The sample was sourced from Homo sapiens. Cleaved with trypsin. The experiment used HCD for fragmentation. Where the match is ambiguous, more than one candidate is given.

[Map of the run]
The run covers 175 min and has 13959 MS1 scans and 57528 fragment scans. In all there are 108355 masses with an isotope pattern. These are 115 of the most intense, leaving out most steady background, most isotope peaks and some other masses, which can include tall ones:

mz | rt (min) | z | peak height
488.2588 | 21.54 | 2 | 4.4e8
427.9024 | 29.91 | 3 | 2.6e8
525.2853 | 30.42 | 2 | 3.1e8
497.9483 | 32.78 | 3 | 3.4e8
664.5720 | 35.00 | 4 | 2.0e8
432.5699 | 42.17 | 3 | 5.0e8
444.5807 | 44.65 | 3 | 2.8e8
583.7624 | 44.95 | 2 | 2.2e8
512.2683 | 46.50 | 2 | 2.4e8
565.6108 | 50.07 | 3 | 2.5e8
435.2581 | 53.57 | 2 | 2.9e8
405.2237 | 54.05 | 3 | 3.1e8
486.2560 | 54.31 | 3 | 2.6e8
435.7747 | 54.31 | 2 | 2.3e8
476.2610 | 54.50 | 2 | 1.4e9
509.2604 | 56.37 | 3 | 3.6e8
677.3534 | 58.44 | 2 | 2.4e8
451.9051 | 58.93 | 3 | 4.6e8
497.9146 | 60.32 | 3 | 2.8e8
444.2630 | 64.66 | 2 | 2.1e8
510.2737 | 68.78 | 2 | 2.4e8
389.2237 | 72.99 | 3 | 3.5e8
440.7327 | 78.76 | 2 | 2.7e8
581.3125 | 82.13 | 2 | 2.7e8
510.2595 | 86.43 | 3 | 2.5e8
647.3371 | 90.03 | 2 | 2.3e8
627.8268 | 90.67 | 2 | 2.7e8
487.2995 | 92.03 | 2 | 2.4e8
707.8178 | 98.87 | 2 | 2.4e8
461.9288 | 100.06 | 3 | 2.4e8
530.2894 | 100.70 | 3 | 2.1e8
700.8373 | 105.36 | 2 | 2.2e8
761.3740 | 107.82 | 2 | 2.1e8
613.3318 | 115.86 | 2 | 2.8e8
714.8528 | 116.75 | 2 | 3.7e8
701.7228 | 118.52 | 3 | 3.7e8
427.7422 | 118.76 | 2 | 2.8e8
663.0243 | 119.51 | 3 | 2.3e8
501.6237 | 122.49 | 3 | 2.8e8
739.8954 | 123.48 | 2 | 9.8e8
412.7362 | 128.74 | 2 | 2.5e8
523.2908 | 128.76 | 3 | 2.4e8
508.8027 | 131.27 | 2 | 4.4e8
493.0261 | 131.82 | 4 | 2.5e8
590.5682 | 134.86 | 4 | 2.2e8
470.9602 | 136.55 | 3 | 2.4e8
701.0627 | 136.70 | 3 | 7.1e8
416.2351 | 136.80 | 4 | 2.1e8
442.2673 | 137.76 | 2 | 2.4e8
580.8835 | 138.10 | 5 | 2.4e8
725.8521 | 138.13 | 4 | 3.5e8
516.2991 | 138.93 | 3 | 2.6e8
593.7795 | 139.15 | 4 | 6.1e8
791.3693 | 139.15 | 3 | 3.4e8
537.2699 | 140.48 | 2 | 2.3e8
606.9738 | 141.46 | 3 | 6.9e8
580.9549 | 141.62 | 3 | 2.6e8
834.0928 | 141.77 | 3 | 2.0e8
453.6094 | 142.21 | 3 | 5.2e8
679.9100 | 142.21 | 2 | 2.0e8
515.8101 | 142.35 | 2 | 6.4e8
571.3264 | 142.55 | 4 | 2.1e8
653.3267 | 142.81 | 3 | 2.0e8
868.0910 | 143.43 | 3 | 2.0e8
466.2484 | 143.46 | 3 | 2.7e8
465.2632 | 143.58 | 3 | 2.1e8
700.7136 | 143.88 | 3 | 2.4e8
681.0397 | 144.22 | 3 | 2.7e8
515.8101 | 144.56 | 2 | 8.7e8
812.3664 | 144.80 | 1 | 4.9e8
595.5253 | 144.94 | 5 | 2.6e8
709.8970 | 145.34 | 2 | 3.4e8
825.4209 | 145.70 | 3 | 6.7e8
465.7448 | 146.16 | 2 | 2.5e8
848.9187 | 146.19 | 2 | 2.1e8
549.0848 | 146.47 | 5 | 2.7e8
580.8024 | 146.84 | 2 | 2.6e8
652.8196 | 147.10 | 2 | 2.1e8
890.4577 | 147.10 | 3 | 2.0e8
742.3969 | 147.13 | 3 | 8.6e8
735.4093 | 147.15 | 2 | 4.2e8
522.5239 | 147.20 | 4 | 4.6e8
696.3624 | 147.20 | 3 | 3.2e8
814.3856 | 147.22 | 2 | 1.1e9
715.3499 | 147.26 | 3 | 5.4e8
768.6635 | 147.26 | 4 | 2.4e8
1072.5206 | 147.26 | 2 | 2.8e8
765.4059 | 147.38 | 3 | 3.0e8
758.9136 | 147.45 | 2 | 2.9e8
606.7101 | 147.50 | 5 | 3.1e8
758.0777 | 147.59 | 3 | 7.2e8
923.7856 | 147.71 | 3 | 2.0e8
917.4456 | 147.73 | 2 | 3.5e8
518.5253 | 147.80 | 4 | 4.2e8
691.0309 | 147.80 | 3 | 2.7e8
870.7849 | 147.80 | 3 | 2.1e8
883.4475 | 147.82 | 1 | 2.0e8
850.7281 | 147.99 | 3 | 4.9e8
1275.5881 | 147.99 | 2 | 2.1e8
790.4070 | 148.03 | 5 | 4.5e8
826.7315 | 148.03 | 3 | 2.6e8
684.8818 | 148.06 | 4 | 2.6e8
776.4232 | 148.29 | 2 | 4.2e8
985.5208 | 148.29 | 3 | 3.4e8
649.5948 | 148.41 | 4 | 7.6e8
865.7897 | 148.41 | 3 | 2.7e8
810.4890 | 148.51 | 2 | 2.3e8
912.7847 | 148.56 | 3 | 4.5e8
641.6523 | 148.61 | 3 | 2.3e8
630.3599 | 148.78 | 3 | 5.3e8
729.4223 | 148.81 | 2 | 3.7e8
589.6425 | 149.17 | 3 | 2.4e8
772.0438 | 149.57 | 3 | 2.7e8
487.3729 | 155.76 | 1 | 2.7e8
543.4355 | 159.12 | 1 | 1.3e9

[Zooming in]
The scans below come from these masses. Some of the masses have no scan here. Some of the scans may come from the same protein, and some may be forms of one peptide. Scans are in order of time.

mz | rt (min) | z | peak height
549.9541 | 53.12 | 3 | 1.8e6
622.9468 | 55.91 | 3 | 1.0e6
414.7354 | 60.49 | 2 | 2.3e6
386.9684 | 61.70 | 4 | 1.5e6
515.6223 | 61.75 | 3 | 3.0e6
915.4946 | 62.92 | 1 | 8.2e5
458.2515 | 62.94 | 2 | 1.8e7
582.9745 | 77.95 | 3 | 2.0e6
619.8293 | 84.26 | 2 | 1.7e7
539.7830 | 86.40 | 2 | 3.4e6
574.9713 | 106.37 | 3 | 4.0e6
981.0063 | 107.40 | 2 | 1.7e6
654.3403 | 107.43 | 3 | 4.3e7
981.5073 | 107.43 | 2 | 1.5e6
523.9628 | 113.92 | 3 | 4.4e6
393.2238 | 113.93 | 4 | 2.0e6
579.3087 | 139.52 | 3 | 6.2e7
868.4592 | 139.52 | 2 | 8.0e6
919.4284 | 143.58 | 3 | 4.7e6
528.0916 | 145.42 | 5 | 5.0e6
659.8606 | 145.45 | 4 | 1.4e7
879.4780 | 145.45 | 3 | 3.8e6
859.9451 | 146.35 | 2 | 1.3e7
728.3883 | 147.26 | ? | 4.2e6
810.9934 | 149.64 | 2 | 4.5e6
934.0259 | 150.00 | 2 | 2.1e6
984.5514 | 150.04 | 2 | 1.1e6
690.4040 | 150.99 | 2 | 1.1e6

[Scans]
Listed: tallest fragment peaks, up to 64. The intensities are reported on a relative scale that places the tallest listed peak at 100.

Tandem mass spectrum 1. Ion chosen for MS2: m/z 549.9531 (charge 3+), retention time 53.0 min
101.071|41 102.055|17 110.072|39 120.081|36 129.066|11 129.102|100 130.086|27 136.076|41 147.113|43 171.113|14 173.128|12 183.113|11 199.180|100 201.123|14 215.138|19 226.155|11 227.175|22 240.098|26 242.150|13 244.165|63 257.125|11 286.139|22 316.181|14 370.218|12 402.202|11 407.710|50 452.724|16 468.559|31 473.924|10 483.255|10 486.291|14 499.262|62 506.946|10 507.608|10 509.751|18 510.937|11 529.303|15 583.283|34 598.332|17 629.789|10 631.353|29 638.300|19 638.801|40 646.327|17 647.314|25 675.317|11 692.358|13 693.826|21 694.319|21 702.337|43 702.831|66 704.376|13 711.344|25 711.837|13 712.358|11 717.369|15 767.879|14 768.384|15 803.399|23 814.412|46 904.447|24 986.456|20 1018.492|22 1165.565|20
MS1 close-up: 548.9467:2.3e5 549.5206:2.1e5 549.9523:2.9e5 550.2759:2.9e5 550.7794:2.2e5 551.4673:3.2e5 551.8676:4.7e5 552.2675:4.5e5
Proposed peptides:
#1 LLQQFNTGDERAQK: high
Source protein: Rap guanine nucleotide exchange factor 4 (RAPGEF4, Q8WZA2)
Fragment annotation: 101.07 immonium Q; 102.06 immonium E; 120.08 immonium F; 129.10 y1-H2O; 130.09 y1-NH3; 147.11 y1; 199.18 a2; 227.18 b2; 242.15 internal LQ; 257.13 internal QQ; 316.18 y5++; 402.20 y7++; 452.72 y8++; 509.75 y9++; 583.28 y10++; 631.35 y5; 638.30 y11-H2O++; 638.80 y11-NH3++; 647.31 y11++; 702.34 y12-H2O++; 702.83 y12-NH3++; 711.34 y12++; 767.88 y13++; 768.38 y13++ iso1; 803.40 y7; 904.45 y8; 1018.49 y9; 1165.57 y10

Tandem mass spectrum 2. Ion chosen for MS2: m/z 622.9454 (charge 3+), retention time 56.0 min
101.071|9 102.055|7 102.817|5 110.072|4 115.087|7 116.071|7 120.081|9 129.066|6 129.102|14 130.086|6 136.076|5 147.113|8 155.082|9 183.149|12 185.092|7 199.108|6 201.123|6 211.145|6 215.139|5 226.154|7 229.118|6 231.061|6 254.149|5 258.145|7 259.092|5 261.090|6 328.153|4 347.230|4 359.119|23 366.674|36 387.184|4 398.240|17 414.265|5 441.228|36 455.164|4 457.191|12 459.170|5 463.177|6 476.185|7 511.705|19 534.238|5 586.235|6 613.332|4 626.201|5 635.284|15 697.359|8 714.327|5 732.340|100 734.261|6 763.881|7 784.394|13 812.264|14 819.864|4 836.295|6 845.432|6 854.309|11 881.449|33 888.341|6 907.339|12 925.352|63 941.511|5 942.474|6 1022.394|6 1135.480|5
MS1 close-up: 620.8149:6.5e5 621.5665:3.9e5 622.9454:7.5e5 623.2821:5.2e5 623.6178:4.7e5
Proposed peptides:
#1 LDDEHEDAPLPTEEEK: high
Source protein: Rap guanine nucleotide exchange factor 4 (RAPGEF4, Q8WZA2)
Fragment annotation: 102.06 immonium E; 110.07 immonium H; 129.10 y1-H2O; 130.09 y1-NH3; 147.11 y1; 183.15 internal PL-CO; 199.11 internal PT; 201.12 a2; 211.15 internal PL; 229.12 b2; 231.06 internal DD; 258.15 y2-H2O; 259.09 internal EE; 366.67 y6++; 387.18 y3-H2O; 457.19 internal PTEE; 463.18 b8++; 511.71 b9++; 534.24 y4; 586.24 internal PTEEE; 635.28 y5; 714.33 y6-H2O; 732.34 y6; 819.86 y14++; 836.30 b7-H2O; 845.43 y7; 854.31 b7; 907.34 b8-H2O; 925.35 b8; 942.47 y8; 1022.39 b9; 1135.48 b10

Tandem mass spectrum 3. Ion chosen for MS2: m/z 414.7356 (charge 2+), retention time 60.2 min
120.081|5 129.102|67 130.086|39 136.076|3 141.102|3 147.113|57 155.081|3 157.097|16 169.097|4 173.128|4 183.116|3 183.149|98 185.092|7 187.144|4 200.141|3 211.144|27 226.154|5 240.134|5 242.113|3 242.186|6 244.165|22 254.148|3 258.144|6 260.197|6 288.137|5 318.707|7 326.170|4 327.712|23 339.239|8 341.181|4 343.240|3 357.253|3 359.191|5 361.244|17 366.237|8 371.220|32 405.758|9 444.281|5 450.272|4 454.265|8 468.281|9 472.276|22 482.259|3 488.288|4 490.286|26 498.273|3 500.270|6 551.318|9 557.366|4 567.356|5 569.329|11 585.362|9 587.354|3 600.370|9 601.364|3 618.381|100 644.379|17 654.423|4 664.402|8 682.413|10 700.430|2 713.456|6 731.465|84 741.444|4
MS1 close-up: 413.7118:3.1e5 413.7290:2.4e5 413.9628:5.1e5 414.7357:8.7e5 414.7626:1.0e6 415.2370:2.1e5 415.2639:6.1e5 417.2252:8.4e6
Proposed peptides:
#1 SPGVMLPK: high
Source protein: Carnitine O-acetyltransferase (CRAT, P43155)
Fragment annotation: 129.10 y1-H2O; 130.09 y1-NH3; 147.11 y1; 157.10 a2; 185.09 b2; 226.15 y2-H2O; 242.11 b3; 244.17 y2; 254.15 internal PGV; 288.14 internal GVM; 339.24 y3-H2O; 341.18 b4; 357.25 y3; 371.22 y7++; 488.29 y4; 498.27 internal PGVML; 587.35 y5; 644.38 y6

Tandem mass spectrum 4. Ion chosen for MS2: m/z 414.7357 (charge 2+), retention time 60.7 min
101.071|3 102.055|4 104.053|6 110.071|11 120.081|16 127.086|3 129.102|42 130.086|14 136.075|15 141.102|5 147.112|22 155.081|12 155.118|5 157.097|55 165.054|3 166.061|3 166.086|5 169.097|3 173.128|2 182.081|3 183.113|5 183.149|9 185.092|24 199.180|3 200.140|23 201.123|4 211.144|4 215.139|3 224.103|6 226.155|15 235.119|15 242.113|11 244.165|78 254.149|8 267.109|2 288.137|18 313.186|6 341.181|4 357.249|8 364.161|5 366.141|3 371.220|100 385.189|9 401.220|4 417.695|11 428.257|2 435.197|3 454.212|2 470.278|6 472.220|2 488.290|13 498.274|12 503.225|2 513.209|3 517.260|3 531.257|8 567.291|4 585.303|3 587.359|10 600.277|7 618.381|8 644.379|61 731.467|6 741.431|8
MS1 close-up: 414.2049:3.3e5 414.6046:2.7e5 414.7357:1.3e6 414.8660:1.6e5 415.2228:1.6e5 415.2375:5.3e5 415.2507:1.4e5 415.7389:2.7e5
Same precursor as scan 3. Shared peaks include that scan's b4, y1, y2, y3, y4, y5, y6 and y7++.
Proposed peptides:
#1 SPGVMLPK: high
Source protein: Carnitine O-acetyltransferase (CRAT, P43155)
Fragment annotation: 104.05 immonium M; 127.09 internal PG-CO; 129.10 y1-H2O; 130.09 y1-NH3; 147.11 y1; 155.08 internal PG; 157.10 a2; 183.15 internal LP-CO; 185.09 b2; 211.14 internal LP; 224.10 b3-H2O; 226.16 y2-H2O; 242.11 b3; 244.17 y2; 254.15 internal PGV; 288.14 internal GVM; 313.19 a4; 341.18 b4; 357.25 y3; 371.22 y7++; 385.19 internal PGVM; 401.22 internal GVML; 454.21 b5-H2O; 470.28 y4-H2O; 472.22 b5; 488.29 y4; 498.27 internal PGVML; 567.29 b6-H2O; 585.30 b6; 587.36 y5; 644.38 y6; 741.43 y7

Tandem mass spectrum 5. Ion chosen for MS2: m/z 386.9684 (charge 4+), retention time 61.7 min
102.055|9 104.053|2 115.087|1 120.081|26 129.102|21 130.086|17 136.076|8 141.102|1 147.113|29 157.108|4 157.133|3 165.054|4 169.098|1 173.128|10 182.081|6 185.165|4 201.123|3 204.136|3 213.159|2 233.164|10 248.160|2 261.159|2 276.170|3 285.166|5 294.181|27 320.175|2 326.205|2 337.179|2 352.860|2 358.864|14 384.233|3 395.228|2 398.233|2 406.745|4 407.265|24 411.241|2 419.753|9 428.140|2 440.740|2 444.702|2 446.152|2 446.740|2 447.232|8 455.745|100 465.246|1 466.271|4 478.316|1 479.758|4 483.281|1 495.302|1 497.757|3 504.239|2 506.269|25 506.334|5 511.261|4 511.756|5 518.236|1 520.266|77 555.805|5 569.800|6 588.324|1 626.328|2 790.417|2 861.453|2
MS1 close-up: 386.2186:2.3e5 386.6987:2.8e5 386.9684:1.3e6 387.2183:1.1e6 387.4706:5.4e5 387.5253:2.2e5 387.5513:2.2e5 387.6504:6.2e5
Proposed peptides:
#1 RQPIRGSDEVLFK: high
Source protein: Rap guanine nucleotide exchange factor 4 (RAPGEF4, Q8WZA2)
Fragment annotation: 102.06 immonium E; 120.08 immonium F; 129.10 y1-H2O; 130.09 y1-NH3; 147.11 y1; 185.17 internal VL-CO; 204.14 y3++; 213.16 internal VL; 233.16 internal LF-CO; 261.16 internal LF; 276.17 y2-H2O; 285.17 b2; 294.18 y2; 326.21 b5++; 398.23 b7++; 407.27 y3; 446.74 b8-H2O++; 447.23 b8-NH3++; 455.75 b8++; 495.30 b4; 506.33 y4; 511.26 b9-H2O++; 511.76 b9-NH3++; 520.27 b9++; 569.80 b10++; 626.33 internal PIRGSD

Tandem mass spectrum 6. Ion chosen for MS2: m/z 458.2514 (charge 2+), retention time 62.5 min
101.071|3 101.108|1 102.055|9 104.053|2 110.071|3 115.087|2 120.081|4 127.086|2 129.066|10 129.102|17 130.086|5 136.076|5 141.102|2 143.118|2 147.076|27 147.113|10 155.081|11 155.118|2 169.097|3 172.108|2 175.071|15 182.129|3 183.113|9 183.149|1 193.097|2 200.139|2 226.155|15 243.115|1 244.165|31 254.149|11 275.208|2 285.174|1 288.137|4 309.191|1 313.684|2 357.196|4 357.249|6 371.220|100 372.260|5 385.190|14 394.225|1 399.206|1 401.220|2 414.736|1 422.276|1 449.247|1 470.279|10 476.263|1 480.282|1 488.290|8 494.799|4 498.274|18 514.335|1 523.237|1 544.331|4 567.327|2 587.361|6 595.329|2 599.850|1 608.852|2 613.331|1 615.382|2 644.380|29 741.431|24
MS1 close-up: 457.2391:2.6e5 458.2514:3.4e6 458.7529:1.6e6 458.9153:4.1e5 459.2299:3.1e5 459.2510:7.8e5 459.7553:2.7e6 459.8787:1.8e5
Compared with scan 4, the neutral mass is about 87.03 Da heavier. Recurring here: that scan's y1, y2, y3, y4, y5, y6, y7 and y7++.
Proposed peptides:
#1 SSPGVMLPK: high
Source protein: Carnitine O-acetyltransferase (CRAT, P43155)
Fragment annotation: 101.11 immonium K; 104.05 immonium M; 127.09 internal PG-CO; 129.10 y1-H2O; 130.09 y1-NH3; 147.08 a2; 147.11 y1; 155.08 internal PG; 175.07 b2; 226.16 y2-H2O; 244.17 y2; 254.15 internal PGV; 288.14 internal GVM; 357.25 y3; 371.22 y7++; 385.19 internal PGVM; 401.22 internal GVML; 414.74 y8++; 449.25 p-H2O++; 470.28 y4-H2O; 488.29 y4; 498.27 internal PGVML; 587.36 y5; 595.33 internal PGVMLP; 644.38 y6; 741.43 y7

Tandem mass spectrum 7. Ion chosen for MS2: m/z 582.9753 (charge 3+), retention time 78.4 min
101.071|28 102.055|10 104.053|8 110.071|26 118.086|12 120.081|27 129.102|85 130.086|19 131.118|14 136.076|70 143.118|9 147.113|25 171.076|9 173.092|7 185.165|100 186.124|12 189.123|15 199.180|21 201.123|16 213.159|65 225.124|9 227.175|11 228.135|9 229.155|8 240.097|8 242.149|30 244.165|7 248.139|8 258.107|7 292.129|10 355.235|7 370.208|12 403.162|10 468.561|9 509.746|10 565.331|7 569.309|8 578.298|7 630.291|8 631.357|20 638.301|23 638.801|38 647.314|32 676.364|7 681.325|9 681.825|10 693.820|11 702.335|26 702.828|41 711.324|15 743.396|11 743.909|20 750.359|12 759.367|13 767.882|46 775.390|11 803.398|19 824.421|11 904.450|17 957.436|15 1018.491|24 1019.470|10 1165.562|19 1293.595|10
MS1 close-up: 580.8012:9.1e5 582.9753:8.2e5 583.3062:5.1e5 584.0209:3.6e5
Compared with scan 1, this peptide measures about 99.07 Da heavier. Shared peaks include that scan's y5, y7, y8, y9, y9++, y10, y11++ and y13++.
Proposed peptides:
#1 VLLQQFNTGDERAQK: high
Source protein: Rap guanine nucleotide exchange factor 4 (RAPGEF4, Q8WZA2)
Fragment annotation: 101.07 immonium Q; 102.06 immonium E; 120.08 immonium F; 129.10 y1-H2O; 130.09 y1-NH3; 147.11 y1; 185.17 a2; 199.18 internal LL-CO; 213.16 b2; 227.18 internal LL; 242.15 internal LQ; 355.24 internal LLQ; 370.21 internal LQQ; 509.75 y9++; 565.33 b5-NH3; 631.36 y5; 638.30 y11-H2O++; 638.80 y11-NH3++; 647.31 y11++; 702.34 y12-H2O++; 702.83 y12-NH3++; 759.37 y13-NH3++; 767.88 y13++; 803.40 y7; 824.42 y14++; 904.45 y8; 1018.49 y9; 1165.56 y10; 1293.60 y11

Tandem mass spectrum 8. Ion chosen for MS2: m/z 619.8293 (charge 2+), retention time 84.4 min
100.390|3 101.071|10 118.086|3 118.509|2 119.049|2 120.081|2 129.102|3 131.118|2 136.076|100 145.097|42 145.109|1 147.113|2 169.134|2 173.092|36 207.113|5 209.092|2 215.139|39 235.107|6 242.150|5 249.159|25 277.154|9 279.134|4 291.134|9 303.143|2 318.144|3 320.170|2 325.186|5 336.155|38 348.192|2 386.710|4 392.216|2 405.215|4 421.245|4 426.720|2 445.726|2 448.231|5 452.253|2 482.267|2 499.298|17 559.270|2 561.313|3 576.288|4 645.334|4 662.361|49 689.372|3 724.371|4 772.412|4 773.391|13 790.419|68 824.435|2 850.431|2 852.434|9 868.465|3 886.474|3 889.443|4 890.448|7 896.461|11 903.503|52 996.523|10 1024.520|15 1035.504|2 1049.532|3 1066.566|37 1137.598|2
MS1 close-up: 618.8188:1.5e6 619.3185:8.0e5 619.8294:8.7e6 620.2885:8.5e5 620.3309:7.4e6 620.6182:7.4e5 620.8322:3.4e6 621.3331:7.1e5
Proposed peptides:
#1 TAYLQYRQPV: high
Source protein: Carnitine O-acetyltransferase (CRAT, P43155)
Fragment annotation: 101.07 immonium Q; 118.09 y1; 136.08 immonium Y; 145.10 a2; 173.09 b2; 207.11 internal AY-CO; 215.14 y2; 235.11 internal AY; 242.15 internal LQ; 249.16 internal YL-CO; 277.15 internal YL; 318.14 b3-H2O; 320.17 internal YR; 325.19 y3-H2O; 336.16 b3; 348.19 internal AYL; 405.22 internal YLQ; 448.23 internal QYR; 452.25 y7++; 482.27 y4-NH3; 499.30 y4; 561.31 internal LQYR; 576.29 internal QYRQ; 645.33 y5-NH3; 662.36 y5; 773.39 y6-NH3; 790.42 y6; 868.47 a7; 886.47 y7-NH3; 896.46 b7; 903.50 y7; 996.52 a8; 1024.52 b8; 1049.53 y8-NH3; 1066.57 y8; 1137.60 y9

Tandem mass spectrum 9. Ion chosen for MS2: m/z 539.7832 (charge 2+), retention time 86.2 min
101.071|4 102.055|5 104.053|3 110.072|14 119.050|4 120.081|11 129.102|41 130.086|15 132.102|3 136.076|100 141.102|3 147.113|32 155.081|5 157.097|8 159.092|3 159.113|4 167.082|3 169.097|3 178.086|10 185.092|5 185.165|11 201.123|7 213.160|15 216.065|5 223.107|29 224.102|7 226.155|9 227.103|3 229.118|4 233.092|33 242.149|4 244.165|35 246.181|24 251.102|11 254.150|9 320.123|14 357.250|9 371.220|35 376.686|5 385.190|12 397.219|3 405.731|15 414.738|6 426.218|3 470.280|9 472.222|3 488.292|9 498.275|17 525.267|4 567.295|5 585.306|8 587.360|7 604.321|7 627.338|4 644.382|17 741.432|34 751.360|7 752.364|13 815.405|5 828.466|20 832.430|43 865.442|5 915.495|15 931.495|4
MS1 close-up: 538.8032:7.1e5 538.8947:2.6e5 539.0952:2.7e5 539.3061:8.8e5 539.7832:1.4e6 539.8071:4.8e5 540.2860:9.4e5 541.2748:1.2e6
Compared with scan 6, this peptide measures about 163.06 Da heavier. Recurring here: that scan's y2, y3, y4, y5, y6, y7, y7++ and y8++.
Proposed peptides:
#1 YSSPGVMLPK: high
Source protein: Carnitine O-acetyltransferase (CRAT, P43155)
Fragment annotation: 104.05 immonium M; 129.10 y1-H2O; 130.09 y1-NH3; 136.08 immonium Y; 147.11 y1; 155.08 internal PG; 157.10 internal GV; 167.08 internal SP-H2O; 185.09 internal SP; 223.11 a2; 226.16 y2-H2O; 233.09 b2-H2O; 244.17 y2; 251.10 b2; 254.15 internal PGV; 320.12 b3-H2O; 357.25 y3; 371.22 y7++; 385.19 internal PGVM; 405.73 y8-H2O++; 414.74 y8++; 470.28 y4-H2O; 488.29 y4; 498.28 internal PGVML; 587.36 y5; 644.38 y6; 741.43 y7; 828.47 y8; 915.50 y9

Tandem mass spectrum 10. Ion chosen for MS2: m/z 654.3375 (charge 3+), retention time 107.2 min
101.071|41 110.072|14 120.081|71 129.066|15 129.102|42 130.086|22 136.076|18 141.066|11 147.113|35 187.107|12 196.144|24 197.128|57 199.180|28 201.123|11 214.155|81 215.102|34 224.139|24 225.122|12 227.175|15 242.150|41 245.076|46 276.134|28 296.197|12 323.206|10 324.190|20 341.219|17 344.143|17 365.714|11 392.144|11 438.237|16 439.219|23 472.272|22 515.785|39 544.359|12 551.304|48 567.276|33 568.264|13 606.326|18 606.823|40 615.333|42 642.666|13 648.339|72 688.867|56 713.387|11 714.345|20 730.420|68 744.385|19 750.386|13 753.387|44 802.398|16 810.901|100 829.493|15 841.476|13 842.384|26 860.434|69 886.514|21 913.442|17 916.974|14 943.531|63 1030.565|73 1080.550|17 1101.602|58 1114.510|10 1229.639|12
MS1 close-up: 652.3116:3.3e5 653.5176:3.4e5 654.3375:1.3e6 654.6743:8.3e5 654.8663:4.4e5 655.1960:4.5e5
Proposed peptides:
#1 QLVDEFQASGGVGERLQK: high
Source protein: Carnitine O-acetyltransferase (CRAT, P43155)
Fragment annotation: 101.07 a1; 120.08 immonium F; 129.10 y1-H2O; 130.09 y1-NH3; 147.11 y1; 187.11 internal VD-CO; 214.16 a2; 215.10 internal VD; 224.14 b2-H2O; 225.12 b2-NH3; 242.15 b2; 245.08 internal DE; 276.13 internal FQ; 323.21 b3-H2O; 324.19 b3-NH3; 341.22 b3; 344.14 internal VDE; 365.71 y6++; 392.14 internal DEF; 438.24 b4-H2O; 439.22 b4-NH3; 472.27 y9++; 515.79 y10++; 544.36 y4; 551.30 y11++; 567.28 b5-H2O; 568.26 b5-NH3; 606.33 y12-H2O++; 606.82 y12-NH3++; 615.33 y12++; 648.34 p-H2O+++; 688.87 y13++; 713.39 y6-NH3; 714.35 b6-H2O; 730.42 y6; 744.39 y14-H2O++; 753.39 y14++; 810.90 y15++; 829.49 y7; 860.43 y16++; 886.51 y8; 913.44 b8-H2O; 916.97 y17++; 943.53 y9; 1030.57 y10; 1101.60 y11; 1114.51 b11-H2O

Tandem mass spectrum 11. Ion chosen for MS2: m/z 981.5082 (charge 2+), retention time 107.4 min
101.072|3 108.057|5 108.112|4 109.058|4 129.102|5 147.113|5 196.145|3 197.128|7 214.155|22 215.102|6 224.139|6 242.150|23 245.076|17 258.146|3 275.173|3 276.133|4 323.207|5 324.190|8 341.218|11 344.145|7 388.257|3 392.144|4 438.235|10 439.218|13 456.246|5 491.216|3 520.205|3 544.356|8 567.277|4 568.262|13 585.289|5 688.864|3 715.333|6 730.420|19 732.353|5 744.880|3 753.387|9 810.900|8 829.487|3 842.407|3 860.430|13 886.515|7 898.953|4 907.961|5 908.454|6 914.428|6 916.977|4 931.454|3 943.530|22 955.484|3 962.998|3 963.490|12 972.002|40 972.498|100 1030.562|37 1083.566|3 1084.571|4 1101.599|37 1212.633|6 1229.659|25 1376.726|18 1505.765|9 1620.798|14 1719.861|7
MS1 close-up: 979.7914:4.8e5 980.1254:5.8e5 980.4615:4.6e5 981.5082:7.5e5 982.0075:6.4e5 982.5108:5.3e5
Proposed peptides:
#1 QLVDEFQASGGVGERLQK with an M+1 precursor: high
Source protein: Carnitine O-acetyltransferase (CRAT, P43155)
Fragment annotation: 101.07 a1; 129.10 y1-H2O; 147.11 y1; 214.16 a2; 215.10 internal VD; 224.14 b2-H2O; 242.15 b2; 245.08 internal DE; 258.15 y2-NH3; 275.17 y2; 276.13 internal FQ; 323.21 b3-H2O; 324.19 b3-NH3; 341.22 b3; 344.15 internal VDE; 388.26 y3; 392.14 internal DEF; 438.24 b4-H2O; 439.22 b4-NH3; 456.25 b4; 491.22 internal VDEF; 520.21 internal DEFQ; 544.36 y4; 567.28 b5-H2O; 568.26 b5-NH3; 585.29 b5; 688.86 y13++; 715.33 b6-NH3; 730.42 y6; 732.35 b6; 744.88 y14-NH3++; 753.39 y14++; 810.90 y15++; 829.49 y7; 842.41 b7-H2O; 886.52 y8; 898.95 b17-H2O++; 907.96 b17++; 914.43 b8-NH3; 916.98 y17++; 931.45 b8; 943.53 y9; 972.00 p-H2O++; 972.50 p-NH3++; 1030.56 y10; 1084.57 y11-NH3; 1101.60 y11; 1212.63 y12-NH3; 1229.66 y12; 1376.73 y13; 1505.77 y14; 1620.80 y15; 1719.86 y16

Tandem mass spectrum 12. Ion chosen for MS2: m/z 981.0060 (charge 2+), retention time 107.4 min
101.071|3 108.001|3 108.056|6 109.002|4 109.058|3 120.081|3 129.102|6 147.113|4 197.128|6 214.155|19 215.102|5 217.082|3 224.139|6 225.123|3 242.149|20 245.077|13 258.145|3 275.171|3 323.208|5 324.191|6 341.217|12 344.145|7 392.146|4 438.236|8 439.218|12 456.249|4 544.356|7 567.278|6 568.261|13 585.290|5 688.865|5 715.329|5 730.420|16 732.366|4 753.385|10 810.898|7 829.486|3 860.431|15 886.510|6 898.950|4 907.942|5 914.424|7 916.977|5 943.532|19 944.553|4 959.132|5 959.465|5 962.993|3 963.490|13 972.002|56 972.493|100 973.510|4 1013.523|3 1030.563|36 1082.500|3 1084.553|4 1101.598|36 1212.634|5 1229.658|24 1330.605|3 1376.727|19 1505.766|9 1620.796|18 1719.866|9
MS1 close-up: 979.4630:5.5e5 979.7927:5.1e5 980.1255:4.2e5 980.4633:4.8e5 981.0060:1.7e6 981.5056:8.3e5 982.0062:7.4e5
Same neutral mass as scan 10, at another charge and at about the same time. Recurring here: scan 10's y8, y9, y10, y11, y13++, y14++, y15++ and y17++.
Proposed peptides:
#1 QLVDEFQASGGVGERLQK: high
Source protein: Carnitine O-acetyltransferase (CRAT, P43155)
Fragment annotation: 101.07 a1; 120.08 immonium F; 129.10 y1-H2O; 147.11 y1; 214.16 a2; 215.10 internal VD; 217.08 internal DE-CO; 224.14 b2-H2O; 225.12 b2-NH3; 242.15 b2; 245.08 internal DE; 258.15 y2-NH3; 275.17 y2; 323.21 b3-H2O; 324.19 b3-NH3; 341.22 b3; 344.15 internal VDE; 392.15 internal DEF; 438.24 b4-H2O; 439.22 b4-NH3; 456.25 b4; 544.36 y4; 567.28 b5-H2O; 568.26 b5-NH3; 585.29 b5; 688.87 y13++; 715.33 b6-NH3; 730.42 y6; 753.39 y14++; 810.90 y15++; 829.49 y7; 886.51 y8; 898.95 b17-H2O++; 914.42 b8-NH3; 916.98 y17++; 943.53 y9; 972.00 p-H2O++; 972.49 p-NH3++; 1030.56 y10; 1101.60 y11; 1212.63 y12-NH3; 1229.66 y12; 1376.73 y13; 1505.77 y14; 1620.80 y15; 1719.87 y16

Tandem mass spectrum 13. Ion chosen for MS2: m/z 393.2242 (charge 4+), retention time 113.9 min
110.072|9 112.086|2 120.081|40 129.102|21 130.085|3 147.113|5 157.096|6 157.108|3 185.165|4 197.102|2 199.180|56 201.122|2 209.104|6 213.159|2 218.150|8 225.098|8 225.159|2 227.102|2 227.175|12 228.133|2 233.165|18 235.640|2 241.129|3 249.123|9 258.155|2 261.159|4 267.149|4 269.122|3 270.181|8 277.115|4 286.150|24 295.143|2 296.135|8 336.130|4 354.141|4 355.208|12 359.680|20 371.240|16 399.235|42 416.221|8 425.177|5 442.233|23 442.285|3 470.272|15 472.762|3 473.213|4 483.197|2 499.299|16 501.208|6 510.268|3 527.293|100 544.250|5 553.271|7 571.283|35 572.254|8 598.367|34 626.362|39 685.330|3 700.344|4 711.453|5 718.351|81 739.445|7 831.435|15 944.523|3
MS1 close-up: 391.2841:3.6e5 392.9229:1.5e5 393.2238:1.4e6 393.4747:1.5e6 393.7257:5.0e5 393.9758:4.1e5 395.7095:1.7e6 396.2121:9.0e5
Proposed peptides:
#1 RELAGVLIFESHAK: high
Source protein: Rap guanine nucleotide exchange factor 4 (RAPGEF4, Q8WZA2)
Fragment annotation: 110.07 immonium H; 112.09 immonium R-NH3; 120.08 immonium F; 129.10 y1-H2O; 130.09 y1-NH3; 147.11 y1; 157.10 internal GV; 185.17 internal VL-CO; 197.10 internal SH-CO; 199.18 internal LI-CO; 201.12 y2-NH3; 209.10 internal HA; 213.16 internal VL; 218.15 y2; 225.10 internal SH; 227.18 internal LI; 228.13 internal AGV; 233.17 internal IF-CO; 235.64 b4++; 258.16 a2; 261.16 internal IF; 269.12 b2-NH3; 270.18 internal GVL; 286.15 b2; 296.14 internal SHA; 336.13 internal ESH-H2O; 354.14 internal ESH; 355.21 y3; 359.68 y6++; 371.24 a3; 399.24 b3; 416.22 y7++; 425.18 internal ESHA; 470.27 b4; 472.76 y8++; 499.30 a5; 501.21 internal FESH; 510.27 b5-NH3; 527.29 b5; 553.27 y5-H2O; 571.28 y5; 598.37 a6; 626.36 b6; 700.34 y6-H2O; 711.45 a7; 718.35 y6; 739.45 b7; 831.44 y7; 944.52 y8

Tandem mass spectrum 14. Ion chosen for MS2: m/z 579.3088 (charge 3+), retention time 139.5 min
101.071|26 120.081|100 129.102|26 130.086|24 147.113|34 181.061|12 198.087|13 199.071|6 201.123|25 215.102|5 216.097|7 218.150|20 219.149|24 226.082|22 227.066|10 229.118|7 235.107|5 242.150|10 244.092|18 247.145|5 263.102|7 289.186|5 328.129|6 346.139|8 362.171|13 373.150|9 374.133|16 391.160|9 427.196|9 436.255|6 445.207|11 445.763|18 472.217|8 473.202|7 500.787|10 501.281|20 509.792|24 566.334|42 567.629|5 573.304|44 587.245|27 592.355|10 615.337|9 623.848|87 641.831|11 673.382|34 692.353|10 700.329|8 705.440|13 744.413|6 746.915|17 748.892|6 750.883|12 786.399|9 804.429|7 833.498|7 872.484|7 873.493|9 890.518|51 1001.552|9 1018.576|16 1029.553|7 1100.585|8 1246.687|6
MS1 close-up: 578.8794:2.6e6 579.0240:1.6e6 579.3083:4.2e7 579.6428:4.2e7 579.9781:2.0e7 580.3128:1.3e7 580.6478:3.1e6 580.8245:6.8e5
Proposed peptides:
#1 QDFVDLQGQLRFAAK: high
Source protein: Carnitine O-acetyltransferase (CRAT, P43155)
Fragment annotation: 101.07 a1; 120.08 immonium F; 129.10 y1-H2O; 130.09 y1-NH3; 147.11 y1; 201.12 y2-NH3; 215.10 internal VD; 216.10 a2; 218.15 y2; 219.15 internal FV-CO; 226.08 b2-H2O; 227.07 b2-NH3; 229.12 internal DL; 235.11 internal DF-CO; 242.15 internal LQ; 244.09 b2; 247.15 internal FV; 263.10 internal DF; 289.19 y3; 362.17 internal DFV; 373.15 b3-H2O; 374.13 b3-NH3; 391.16 b3; 436.26 y4; 445.76 y8++; 472.22 b4-H2O; 473.20 b4-NH3; 501.28 y9-NH3++; 509.79 y9++; 566.33 y10++; 573.30 p-H2O+++; 587.25 b5-H2O; 592.36 y5; 615.34 y11-NH3++; 623.85 y11++; 641.83 b11-H2O++; 673.38 y12++; 700.33 b6-H2O; 705.44 y6; 746.92 y13++; 750.88 b13-H2O++; 786.40 b14-H2O++; 804.43 y14++; 833.50 y7; 873.49 y8-NH3; 890.52 y8; 1001.55 y9-NH3; 1018.58 y9; 1246.69 y11

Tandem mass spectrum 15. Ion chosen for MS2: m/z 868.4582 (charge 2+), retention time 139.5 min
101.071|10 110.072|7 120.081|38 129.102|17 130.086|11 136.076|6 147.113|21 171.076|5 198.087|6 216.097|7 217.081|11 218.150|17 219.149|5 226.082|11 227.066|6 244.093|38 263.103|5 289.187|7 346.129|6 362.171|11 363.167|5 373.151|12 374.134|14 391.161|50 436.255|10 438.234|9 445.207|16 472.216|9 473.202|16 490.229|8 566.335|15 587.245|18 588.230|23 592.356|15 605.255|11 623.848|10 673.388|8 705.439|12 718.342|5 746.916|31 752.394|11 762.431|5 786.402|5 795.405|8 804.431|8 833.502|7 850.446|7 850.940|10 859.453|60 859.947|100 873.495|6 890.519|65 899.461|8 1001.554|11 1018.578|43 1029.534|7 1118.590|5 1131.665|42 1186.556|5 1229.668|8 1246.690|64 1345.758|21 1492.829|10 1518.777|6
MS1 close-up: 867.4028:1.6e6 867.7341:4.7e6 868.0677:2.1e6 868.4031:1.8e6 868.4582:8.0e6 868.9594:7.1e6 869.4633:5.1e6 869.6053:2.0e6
Same neutral mass as scan 14, at another charge and at about the same time. Recurring here: scan 14's y8, y9, y10++, y11, y11++, y12++, y13++ and y14++.
Proposed peptides:
#1 QDFVDLQGQLRFAAK: high
Source protein: Carnitine O-acetyltransferase (CRAT, P43155)
Fragment annotation: 101.07 a1; 120.08 immonium F; 129.10 y1-H2O; 130.09 y1-NH3; 147.11 y1; 216.10 a2; 218.15 y2; 226.08 b2-H2O; 227.07 b2-NH3; 244.09 b2; 263.10 internal DF; 289.19 y3; 362.17 internal DFV; 363.17 a3; 373.15 b3-H2O; 374.13 b3-NH3; 391.16 b3; 436.26 y4; 472.22 b4-H2O; 473.20 b4-NH3; 490.23 b4; 566.34 y10++; 587.25 b5-H2O; 588.23 b5-NH3; 592.36 y5; 605.26 b5; 623.85 y11++; 673.39 y12++; 705.44 y6; 718.34 b6; 746.92 y13++; 786.40 b14-H2O++; 795.41 b14++; 804.43 y14++; 833.50 y7; 859.45 p-H2O++; 859.95 p-NH3++; 873.50 y8-NH3; 890.52 y8; 1001.55 y9-NH3; 1018.58 y9; 1131.67 y10; 1229.67 y11-NH3; 1246.69 y11; 1345.76 y12; 1492.83 y13; 1518.78 b13

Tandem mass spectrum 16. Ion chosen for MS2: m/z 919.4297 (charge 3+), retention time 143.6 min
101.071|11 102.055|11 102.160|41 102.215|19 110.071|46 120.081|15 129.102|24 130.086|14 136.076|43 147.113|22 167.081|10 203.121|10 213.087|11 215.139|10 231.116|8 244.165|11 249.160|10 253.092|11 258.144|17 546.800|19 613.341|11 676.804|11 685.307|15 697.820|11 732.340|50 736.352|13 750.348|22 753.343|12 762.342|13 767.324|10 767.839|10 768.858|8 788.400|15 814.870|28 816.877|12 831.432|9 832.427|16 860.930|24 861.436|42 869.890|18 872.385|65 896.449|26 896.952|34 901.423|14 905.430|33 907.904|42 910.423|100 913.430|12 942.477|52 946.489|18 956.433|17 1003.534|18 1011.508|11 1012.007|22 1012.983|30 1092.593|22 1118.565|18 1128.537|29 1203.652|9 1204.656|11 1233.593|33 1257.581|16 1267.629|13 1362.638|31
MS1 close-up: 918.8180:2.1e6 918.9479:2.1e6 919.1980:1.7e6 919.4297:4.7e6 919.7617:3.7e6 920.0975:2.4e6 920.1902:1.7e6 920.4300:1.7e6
Against scan 2, this peptide measures about 889.45 Da heavier. Recurring here: that scan's y1, y6 and y8. Moved by the same mass, divided by the ion's charge: that scan's b2 to 1118.57 (b8 here), b8++ to 907.90 (b14++ here), b9++ to 956.43 (b15++ here).
Proposed peptides:
#1 YLFYRFLDDEHEDAPLPTEEEK: high
Source protein: Rap guanine nucleotide exchange factor 4 (RAPGEF4, Q8WZA2)
Fragment annotation: 102.06 immonium E; 110.07 immonium H; 120.08 immonium F; 129.10 y1-H2O; 130.09 y1-NH3; 136.08 immonium Y; 147.11 y1; 249.16 a2; 258.14 y2-H2O; 697.82 y12++; 732.34 y6; 750.35 b11++; 753.34 y13-H2O++; 762.34 y13++; 814.87 b12++; 872.39 b13++; 907.90 b14++; 913.43 p-H2O+++; 942.48 y8; 956.43 b15++; 1003.53 b7; 1118.57 b8; 1128.54 y10; 1233.59 b9; 1257.58 y11; 1362.64 b10

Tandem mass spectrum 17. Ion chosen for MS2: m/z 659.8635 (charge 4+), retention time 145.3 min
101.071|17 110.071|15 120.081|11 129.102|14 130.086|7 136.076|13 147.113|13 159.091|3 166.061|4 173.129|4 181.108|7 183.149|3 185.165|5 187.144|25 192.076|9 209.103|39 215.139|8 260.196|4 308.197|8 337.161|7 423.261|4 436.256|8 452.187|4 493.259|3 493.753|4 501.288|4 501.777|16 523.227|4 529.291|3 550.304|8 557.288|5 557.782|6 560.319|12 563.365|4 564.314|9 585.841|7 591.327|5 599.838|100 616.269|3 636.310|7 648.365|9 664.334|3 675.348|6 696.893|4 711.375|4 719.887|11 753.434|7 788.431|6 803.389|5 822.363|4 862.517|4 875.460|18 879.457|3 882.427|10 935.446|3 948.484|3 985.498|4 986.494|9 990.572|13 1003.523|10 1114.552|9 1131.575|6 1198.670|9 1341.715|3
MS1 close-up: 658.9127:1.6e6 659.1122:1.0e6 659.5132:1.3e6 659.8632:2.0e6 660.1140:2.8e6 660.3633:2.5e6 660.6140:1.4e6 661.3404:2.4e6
Proposed peptides:
#1 AHQDALPRLPVPPLQQSLDHYLK: high
Source protein: Carnitine O-acetyltransferase (CRAT, P43155)
Fragment annotation: 101.07 immonium Q; 110.07 immonium H; 129.10 y1-H2O; 130.09 y1-NH3; 136.08 immonium Y; 147.11 y1; 181.11 a2; 209.10 b2; 260.20 y2; 308.20 internal PPL; 337.16 b3; 423.26 y3; 436.26 internal PPLQ; 452.19 b4; 493.26 b9-NH3++; 493.75 y8-NH3++; 501.78 b9++; 523.23 b5; 550.30 b10++; 557.29 y9-H2O++; 557.78 y9-NH3++; 560.32 y4; 563.37 internal PRLPV; 564.31 internal PPLQQ; 591.33 b11-NH3++; 599.84 b11++; 636.31 b6; 648.37 b12++; 675.35 y5; 696.89 b13++; 711.38 y12-NH3++; 719.89 y12++; 753.43 b14++; 788.43 y6; 875.46 y7; 986.49 y8-NH3; 1003.52 y8; 1114.55 y9-NH3; 1131.58 y9; 1198.67 b11; 1341.72 y11

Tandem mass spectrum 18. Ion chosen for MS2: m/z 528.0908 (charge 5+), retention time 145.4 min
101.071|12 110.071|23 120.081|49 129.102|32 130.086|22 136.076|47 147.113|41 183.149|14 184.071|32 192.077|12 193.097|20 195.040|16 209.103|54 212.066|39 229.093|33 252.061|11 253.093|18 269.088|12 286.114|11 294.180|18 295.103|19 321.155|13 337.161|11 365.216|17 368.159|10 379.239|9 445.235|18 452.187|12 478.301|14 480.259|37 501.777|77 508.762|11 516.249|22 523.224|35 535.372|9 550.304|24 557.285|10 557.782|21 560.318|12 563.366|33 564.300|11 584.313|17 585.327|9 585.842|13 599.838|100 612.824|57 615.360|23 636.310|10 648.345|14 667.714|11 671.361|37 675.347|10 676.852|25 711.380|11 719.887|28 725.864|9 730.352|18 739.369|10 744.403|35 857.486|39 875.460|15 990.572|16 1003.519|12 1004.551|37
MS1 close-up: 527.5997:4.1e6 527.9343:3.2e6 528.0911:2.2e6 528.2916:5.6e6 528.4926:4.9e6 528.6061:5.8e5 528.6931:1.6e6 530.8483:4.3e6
Same neutral mass as scan 17, at another charge and at about the same time. Recurring here: that scan's b10++, b11++, y1, y4, y5, y7, y8 and y12++.
Proposed peptides:
#1 AHQDALPRLPVPPLQQSLDHYLK: high
Source protein: Carnitine O-acetyltransferase (CRAT, P43155)
Fragment annotation: 101.07 immonium Q; 110.07 immonium H; 129.10 y1-H2O; 130.09 y1-NH3; 136.08 immonium Y; 147.11 y1; 209.10 b2; 253.09 internal DH; 337.16 b3; 445.24 b8++; 452.19 b4; 480.26 y12+++; 501.78 b9++; 523.22 b5; 550.30 b10++; 557.29 y9-H2O++; 557.78 y9-NH3++; 560.32 y4; 563.37 internal PRLPV; 599.84 b11++; 636.31 b6; 667.71 y17+++; 671.36 y11++; 675.35 y5; 711.38 y12-NH3++; 719.89 y12++; 875.46 y7; 1003.52 y8
Likely also present: NNGAGYFLEHLAFK/3 at m/z 527.60, with 229.09 b2; 286.11 b3; 294.18 y2; 365.22 y3; 478.30 y4; 615.36 y5; 744.40 y6; 857.49 y7; 1004.55 y8

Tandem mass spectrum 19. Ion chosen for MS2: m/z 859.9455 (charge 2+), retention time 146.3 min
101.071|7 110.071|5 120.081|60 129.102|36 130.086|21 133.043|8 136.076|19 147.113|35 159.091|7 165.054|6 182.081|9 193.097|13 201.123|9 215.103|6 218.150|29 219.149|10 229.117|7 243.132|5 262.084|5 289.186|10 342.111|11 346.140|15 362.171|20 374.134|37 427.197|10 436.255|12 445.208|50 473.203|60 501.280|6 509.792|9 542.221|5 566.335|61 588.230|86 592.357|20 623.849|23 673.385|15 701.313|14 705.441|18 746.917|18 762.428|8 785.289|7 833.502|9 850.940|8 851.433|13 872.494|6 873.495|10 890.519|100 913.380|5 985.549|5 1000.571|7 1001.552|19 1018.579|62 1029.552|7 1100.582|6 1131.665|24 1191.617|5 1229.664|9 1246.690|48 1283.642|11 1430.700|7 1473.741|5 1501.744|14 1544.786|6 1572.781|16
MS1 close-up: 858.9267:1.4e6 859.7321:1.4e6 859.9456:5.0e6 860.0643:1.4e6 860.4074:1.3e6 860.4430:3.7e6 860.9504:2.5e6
Against scan 15, the neutral mass is about 17.03 Da lighter. Shared peaks include scan 15's y8, y9, y10, y10++, y11, y11++, y12++ and y13++. Moved by the same mass: that scan's b3 to 374.13, b4 to 473.20, b5 to 588.23, b6 to 701.31, b13 to 1501.74.
Proposed peptides:
#1 [Gln->pyro-Glu]-QDFVDLQGQLRFAAK: high
Source protein: Carnitine O-acetyltransferase (CRAT, P43155)
Fragment annotation: 101.07 immonium Q; 120.08 immonium F; 129.10 y1-H2O; 130.09 y1-NH3; 147.11 y1; 201.12 y2-NH3; 215.10 internal VD; 218.15 y2; 229.12 internal DL; 289.19 y3; 346.14 a3; 362.17 internal DFV; 374.13 b3; 436.26 y4; 445.21 a4; 473.20 b4; 501.28 y9-NH3++; 509.79 y9++; 566.34 y10++; 588.23 b5; 592.36 y5; 623.85 y11++; 673.39 y12++; 701.31 b6; 705.44 y6; 746.92 y13++; 833.50 y7; 850.94 p-H2O++; 851.43 p-NH3++; 873.50 y8-NH3; 890.52 y8; 1001.55 y9-NH3; 1018.58 y9; 1131.67 y10; 1229.66 y11-NH3; 1246.69 y11; 1283.64 b11; 1430.70 b12; 1473.74 a13; 1501.74 b13; 1544.79 a14; 1572.78 b14

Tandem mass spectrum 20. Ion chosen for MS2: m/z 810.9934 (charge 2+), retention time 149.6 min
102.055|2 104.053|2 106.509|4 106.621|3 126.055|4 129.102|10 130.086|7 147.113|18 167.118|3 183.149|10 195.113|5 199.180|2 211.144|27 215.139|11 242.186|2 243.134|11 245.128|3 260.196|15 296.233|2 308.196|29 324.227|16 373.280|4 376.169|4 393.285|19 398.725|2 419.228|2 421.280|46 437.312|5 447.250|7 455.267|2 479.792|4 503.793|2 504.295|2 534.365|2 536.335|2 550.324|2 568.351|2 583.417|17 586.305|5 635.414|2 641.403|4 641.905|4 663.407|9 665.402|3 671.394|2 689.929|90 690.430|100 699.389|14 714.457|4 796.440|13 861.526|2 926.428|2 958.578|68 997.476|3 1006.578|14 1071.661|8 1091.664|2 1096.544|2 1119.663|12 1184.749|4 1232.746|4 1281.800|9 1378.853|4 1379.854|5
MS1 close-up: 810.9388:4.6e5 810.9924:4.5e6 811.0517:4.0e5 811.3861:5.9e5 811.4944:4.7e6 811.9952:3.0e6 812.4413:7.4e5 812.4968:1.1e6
Proposed peptides:
#1 LEPPLIPFMPLLIK: high
Source protein: Rap guanine nucleotide exchange factor 4 (RAPGEF4, Q8WZA2)
Fragment annotation: 102.06 immonium E; 104.05 immonium M; 129.10 y1-H2O; 130.09 y1-NH3; 147.11 y1; 167.12 internal PP-CO; 183.15 internal PL-CO; 195.11 internal PP; 211.14 internal PL; 215.14 a2; 242.19 y2-H2O; 243.13 b2; 245.13 internal PF; 260.20 y2; 308.20 internal PPL; 324.23 internal PLI; 373.28 y3; 376.17 internal PFM; 419.23 b4-H2O; 421.28 internal PPLI; 437.31 internal PLLI; 455.27 internal MPLL; 479.79 y8++; 536.34 y9++; 550.32 b5; 568.35 internal PLIPF; 583.42 y5; 586.31 internal PFMPL; 635.41 a6; 641.40 y11++; 641.91 y11++ iso1; 663.41 b6; 665.40 internal PPLIPF; 689.93 y12++; 690.43 y12++ iso1; 699.39 internal PLIPFM; 714.46 y6; 861.53 y7; 958.58 y8; 1071.66 y9; 1184.75 y10; 1281.80 y11; 1378.85 y12; 1379.85 y12 iso1

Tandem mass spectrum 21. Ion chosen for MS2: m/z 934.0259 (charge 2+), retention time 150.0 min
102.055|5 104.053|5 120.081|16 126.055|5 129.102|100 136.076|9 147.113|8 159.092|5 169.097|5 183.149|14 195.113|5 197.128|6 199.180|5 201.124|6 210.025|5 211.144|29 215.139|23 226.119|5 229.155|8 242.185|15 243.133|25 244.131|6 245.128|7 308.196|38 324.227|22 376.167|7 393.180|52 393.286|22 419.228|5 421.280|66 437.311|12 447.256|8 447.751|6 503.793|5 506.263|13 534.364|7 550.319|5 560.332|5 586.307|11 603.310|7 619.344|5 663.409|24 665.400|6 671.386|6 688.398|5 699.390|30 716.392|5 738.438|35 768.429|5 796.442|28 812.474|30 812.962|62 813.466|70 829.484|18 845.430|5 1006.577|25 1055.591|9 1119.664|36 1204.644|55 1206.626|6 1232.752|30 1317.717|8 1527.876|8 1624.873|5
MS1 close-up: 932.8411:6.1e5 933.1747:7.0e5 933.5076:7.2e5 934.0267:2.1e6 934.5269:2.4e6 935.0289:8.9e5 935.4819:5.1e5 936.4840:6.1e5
Relative to scan 20, this peptide measures about 246.07 Da heavier. Shared peaks include that scan's b2, b5 and b6. Moved by the same mass: scan 20's y1 to 393.18 (y3 here), y2 to 506.26 (y4 here), y3 to 619.34 (y5 here), y5 to 829.48 (y7 here), y8 to 1204.64 (y10 here).
Proposed peptides:
#1 LEPPLIPFMPLLIKDM: high
Source protein: Rap guanine nucleotide exchange factor 4 (RAPGEF4, Q8WZA2)
Fragment annotation: 102.06 immonium E; 104.05 immonium M; 120.08 immonium F; 215.14 a2; 243.13 b2; 308.20 internal PPL; 324.23 internal PLI; 376.17 internal PFM; 393.18 y3; 419.23 b4-H2O; 421.28 internal PPLI; 437.31 internal PLLI; 506.26 y4; 550.32 b5; 586.31 internal PFMPL; 619.34 y5; 663.41 b6; 665.40 internal PPLIPF; 699.39 internal PLIPFM; 812.96 y14++; 813.47 y14++ iso1; 829.48 y7; 1204.64 y10; 1317.72 y11; 1527.88 y13

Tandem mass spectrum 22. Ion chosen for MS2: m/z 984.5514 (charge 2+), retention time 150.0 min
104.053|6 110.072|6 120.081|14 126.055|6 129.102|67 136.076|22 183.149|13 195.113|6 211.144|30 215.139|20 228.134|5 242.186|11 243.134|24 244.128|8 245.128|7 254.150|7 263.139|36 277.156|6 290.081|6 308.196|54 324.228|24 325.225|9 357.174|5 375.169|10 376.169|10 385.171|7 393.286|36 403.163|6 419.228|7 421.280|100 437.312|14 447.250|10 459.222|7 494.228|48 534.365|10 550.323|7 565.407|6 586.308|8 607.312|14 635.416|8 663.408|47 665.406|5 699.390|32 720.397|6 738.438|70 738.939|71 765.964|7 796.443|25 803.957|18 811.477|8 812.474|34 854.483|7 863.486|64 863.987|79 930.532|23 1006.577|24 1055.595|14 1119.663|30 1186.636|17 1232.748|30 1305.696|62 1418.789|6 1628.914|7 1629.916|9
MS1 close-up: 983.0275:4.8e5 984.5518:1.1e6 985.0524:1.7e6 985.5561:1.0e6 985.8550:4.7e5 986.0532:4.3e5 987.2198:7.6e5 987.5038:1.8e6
Against scan 21, the neutral mass is about 101.05 Da heavier. Recurring here: that scan's b2, b5 and b6. Shifted by that mass: that scan's y3 to 494.23 (y4 here), y4 to 607.31 (y5 here), y5 to 720.40 (y6 here), y7 to 930.53 (y8 here), y10 to 1305.70 (y11 here).
Proposed peptides:
#1 LEPPLIPFMPLLIKDMT: high
Source protein: Rap guanine nucleotide exchange factor 4 (RAPGEF4, Q8WZA2)
Fragment annotation: 104.05 immonium M; 120.08 immonium F; 215.14 a2; 243.13 b2; 308.20 internal PPL; 324.23 internal PLI; 375.17 internal KDM; 376.17 internal PFM; 419.23 b4-H2O; 421.28 internal PPLI; 437.31 internal PLLI; 494.23 y4; 550.32 b5; 565.41 internal PLLIK; 586.31 internal PFMPL; 607.31 y5; 635.42 a6; 663.41 b6; 665.41 internal PPLIPF; 699.39 internal PLIPFM; 720.40 y6; 854.48 y15-H2O++; 863.49 y15++; 863.99 y15++ iso1; 930.53 y8; 1305.70 y11; 1418.79 y12; 1628.91 y14; 1629.92 y14 iso1

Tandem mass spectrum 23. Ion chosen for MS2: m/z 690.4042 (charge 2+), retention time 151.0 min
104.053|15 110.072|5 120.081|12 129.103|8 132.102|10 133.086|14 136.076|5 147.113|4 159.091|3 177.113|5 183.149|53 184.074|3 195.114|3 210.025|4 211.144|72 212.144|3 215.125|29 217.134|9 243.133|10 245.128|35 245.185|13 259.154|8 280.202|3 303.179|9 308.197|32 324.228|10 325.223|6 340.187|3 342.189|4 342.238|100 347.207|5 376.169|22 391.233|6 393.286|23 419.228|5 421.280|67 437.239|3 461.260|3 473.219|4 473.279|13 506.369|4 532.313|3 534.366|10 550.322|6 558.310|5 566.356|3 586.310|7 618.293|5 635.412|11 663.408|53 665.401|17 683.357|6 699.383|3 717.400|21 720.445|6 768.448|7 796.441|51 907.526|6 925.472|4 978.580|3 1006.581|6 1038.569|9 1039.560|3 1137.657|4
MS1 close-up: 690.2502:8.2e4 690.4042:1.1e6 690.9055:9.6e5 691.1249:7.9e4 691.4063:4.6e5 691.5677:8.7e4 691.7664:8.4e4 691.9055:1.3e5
Relative to scan 20, this peptide measures about 241.18 Da lighter. Shared peaks include scan 20's b2, b5 and b6. Moved by the same mass: that scan's y3 to 132.10 (y1 here), y5 to 342.24 (y3 here), y6 to 473.28 (y4 here), y8 to 717.40 (y6 here).
Proposed peptides:
#1 LEPPLIPFMPLL: high
Source protein: Rap guanine nucleotide exchange factor 4 (RAPGEF4, Q8WZA2)
Fragment annotation: 104.05 immonium M; 120.08 immonium F; 132.10 y1; 243.13 b2; 245.19 y2; 308.20 internal PPL; 324.23 y3-H2O; 340.19 b3; 342.24 y3; 376.17 internal PFM; 419.23 b4-H2O; 421.28 internal PPLI; 437.24 b4; 473.22 internal PFMP; 473.28 y4; 532.31 b5-H2O; 550.32 b5; 635.41 a6; 663.41 b6; 665.40 internal PPLIPF; 717.40 y6; 907.53 b8; 1038.57 b9

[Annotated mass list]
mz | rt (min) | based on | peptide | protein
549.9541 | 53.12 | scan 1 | LLQQFNTGDERAQK | RAPGEF4
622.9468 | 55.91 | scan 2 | LDDEHEDAPLPTEEEK | RAPGEF4
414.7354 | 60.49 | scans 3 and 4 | SPGVMLPK | CRAT
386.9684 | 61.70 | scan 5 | RQPIRGSDEVLFK | RAPGEF4
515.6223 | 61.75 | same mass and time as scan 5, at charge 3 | RQPIRGSDEVLFK | RAPGEF4
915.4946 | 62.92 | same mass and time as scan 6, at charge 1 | SSPGVMLPK | CRAT
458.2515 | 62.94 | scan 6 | SSPGVMLPK | CRAT
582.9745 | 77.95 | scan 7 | VLLQQFNTGDERAQK | RAPGEF4
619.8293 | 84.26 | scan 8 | TAYLQYRQPV | CRAT
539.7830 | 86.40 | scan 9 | YSSPGVMLPK | CRAT
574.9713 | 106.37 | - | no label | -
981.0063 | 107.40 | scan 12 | QLVDEFQASGGVGERLQK | CRAT
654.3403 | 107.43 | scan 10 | QLVDEFQASGGVGERLQK | CRAT
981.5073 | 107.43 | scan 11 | QLVDEFQASGGVGERLQK with an M+1 precursor | CRAT
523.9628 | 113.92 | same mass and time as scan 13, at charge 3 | RELAGVLIFESHAK | RAPGEF4
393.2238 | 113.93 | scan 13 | RELAGVLIFESHAK | RAPGEF4
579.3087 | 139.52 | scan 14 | QDFVDLQGQLRFAAK | CRAT
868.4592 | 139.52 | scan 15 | QDFVDLQGQLRFAAK | CRAT
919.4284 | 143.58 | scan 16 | YLFYRFLDDEHEDAPLPTEEEK | RAPGEF4
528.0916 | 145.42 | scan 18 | AHQDALPRLPVPPLQQSLDHYLK | CRAT
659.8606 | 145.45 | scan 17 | AHQDALPRLPVPPLQQSLDHYLK | CRAT
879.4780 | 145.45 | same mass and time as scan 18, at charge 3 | AHQDALPRLPVPPLQQSLDHYLK | CRAT
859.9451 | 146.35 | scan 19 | [Gln->pyro-Glu]-QDFVDLQGQLRFAAK | CRAT
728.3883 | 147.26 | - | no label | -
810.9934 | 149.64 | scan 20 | LEPPLIPFMPLLIK | RAPGEF4
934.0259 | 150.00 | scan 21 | LEPPLIPFMPLLIKDM | RAPGEF4
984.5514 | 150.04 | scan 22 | LEPPLIPFMPLLIKDMT | RAPGEF4
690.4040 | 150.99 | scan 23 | LEPPLIPFMPLL | RAPGEF4

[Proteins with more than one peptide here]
- Scans 1, 2, 5, 7, 13, 16, 20, 21, 22 and 23: 10 peptides of Rap guanine nucleotide exchange factor 4 (RAPGEF4, Q8WZA2). These scans cover residues 284-305, 366-379, 646-673 and 916-932 of its 1011 residues.
- Scans 3, 4, 6, 8, 9, 10, 11, 12, 14, 15, 17, 18 and 19: 7 peptides of Carnitine O-acetyltransferase (CRAT, P43155). These scans cover residues 30-52, 68-85, 105-114 and 117-141 of its 626 residues.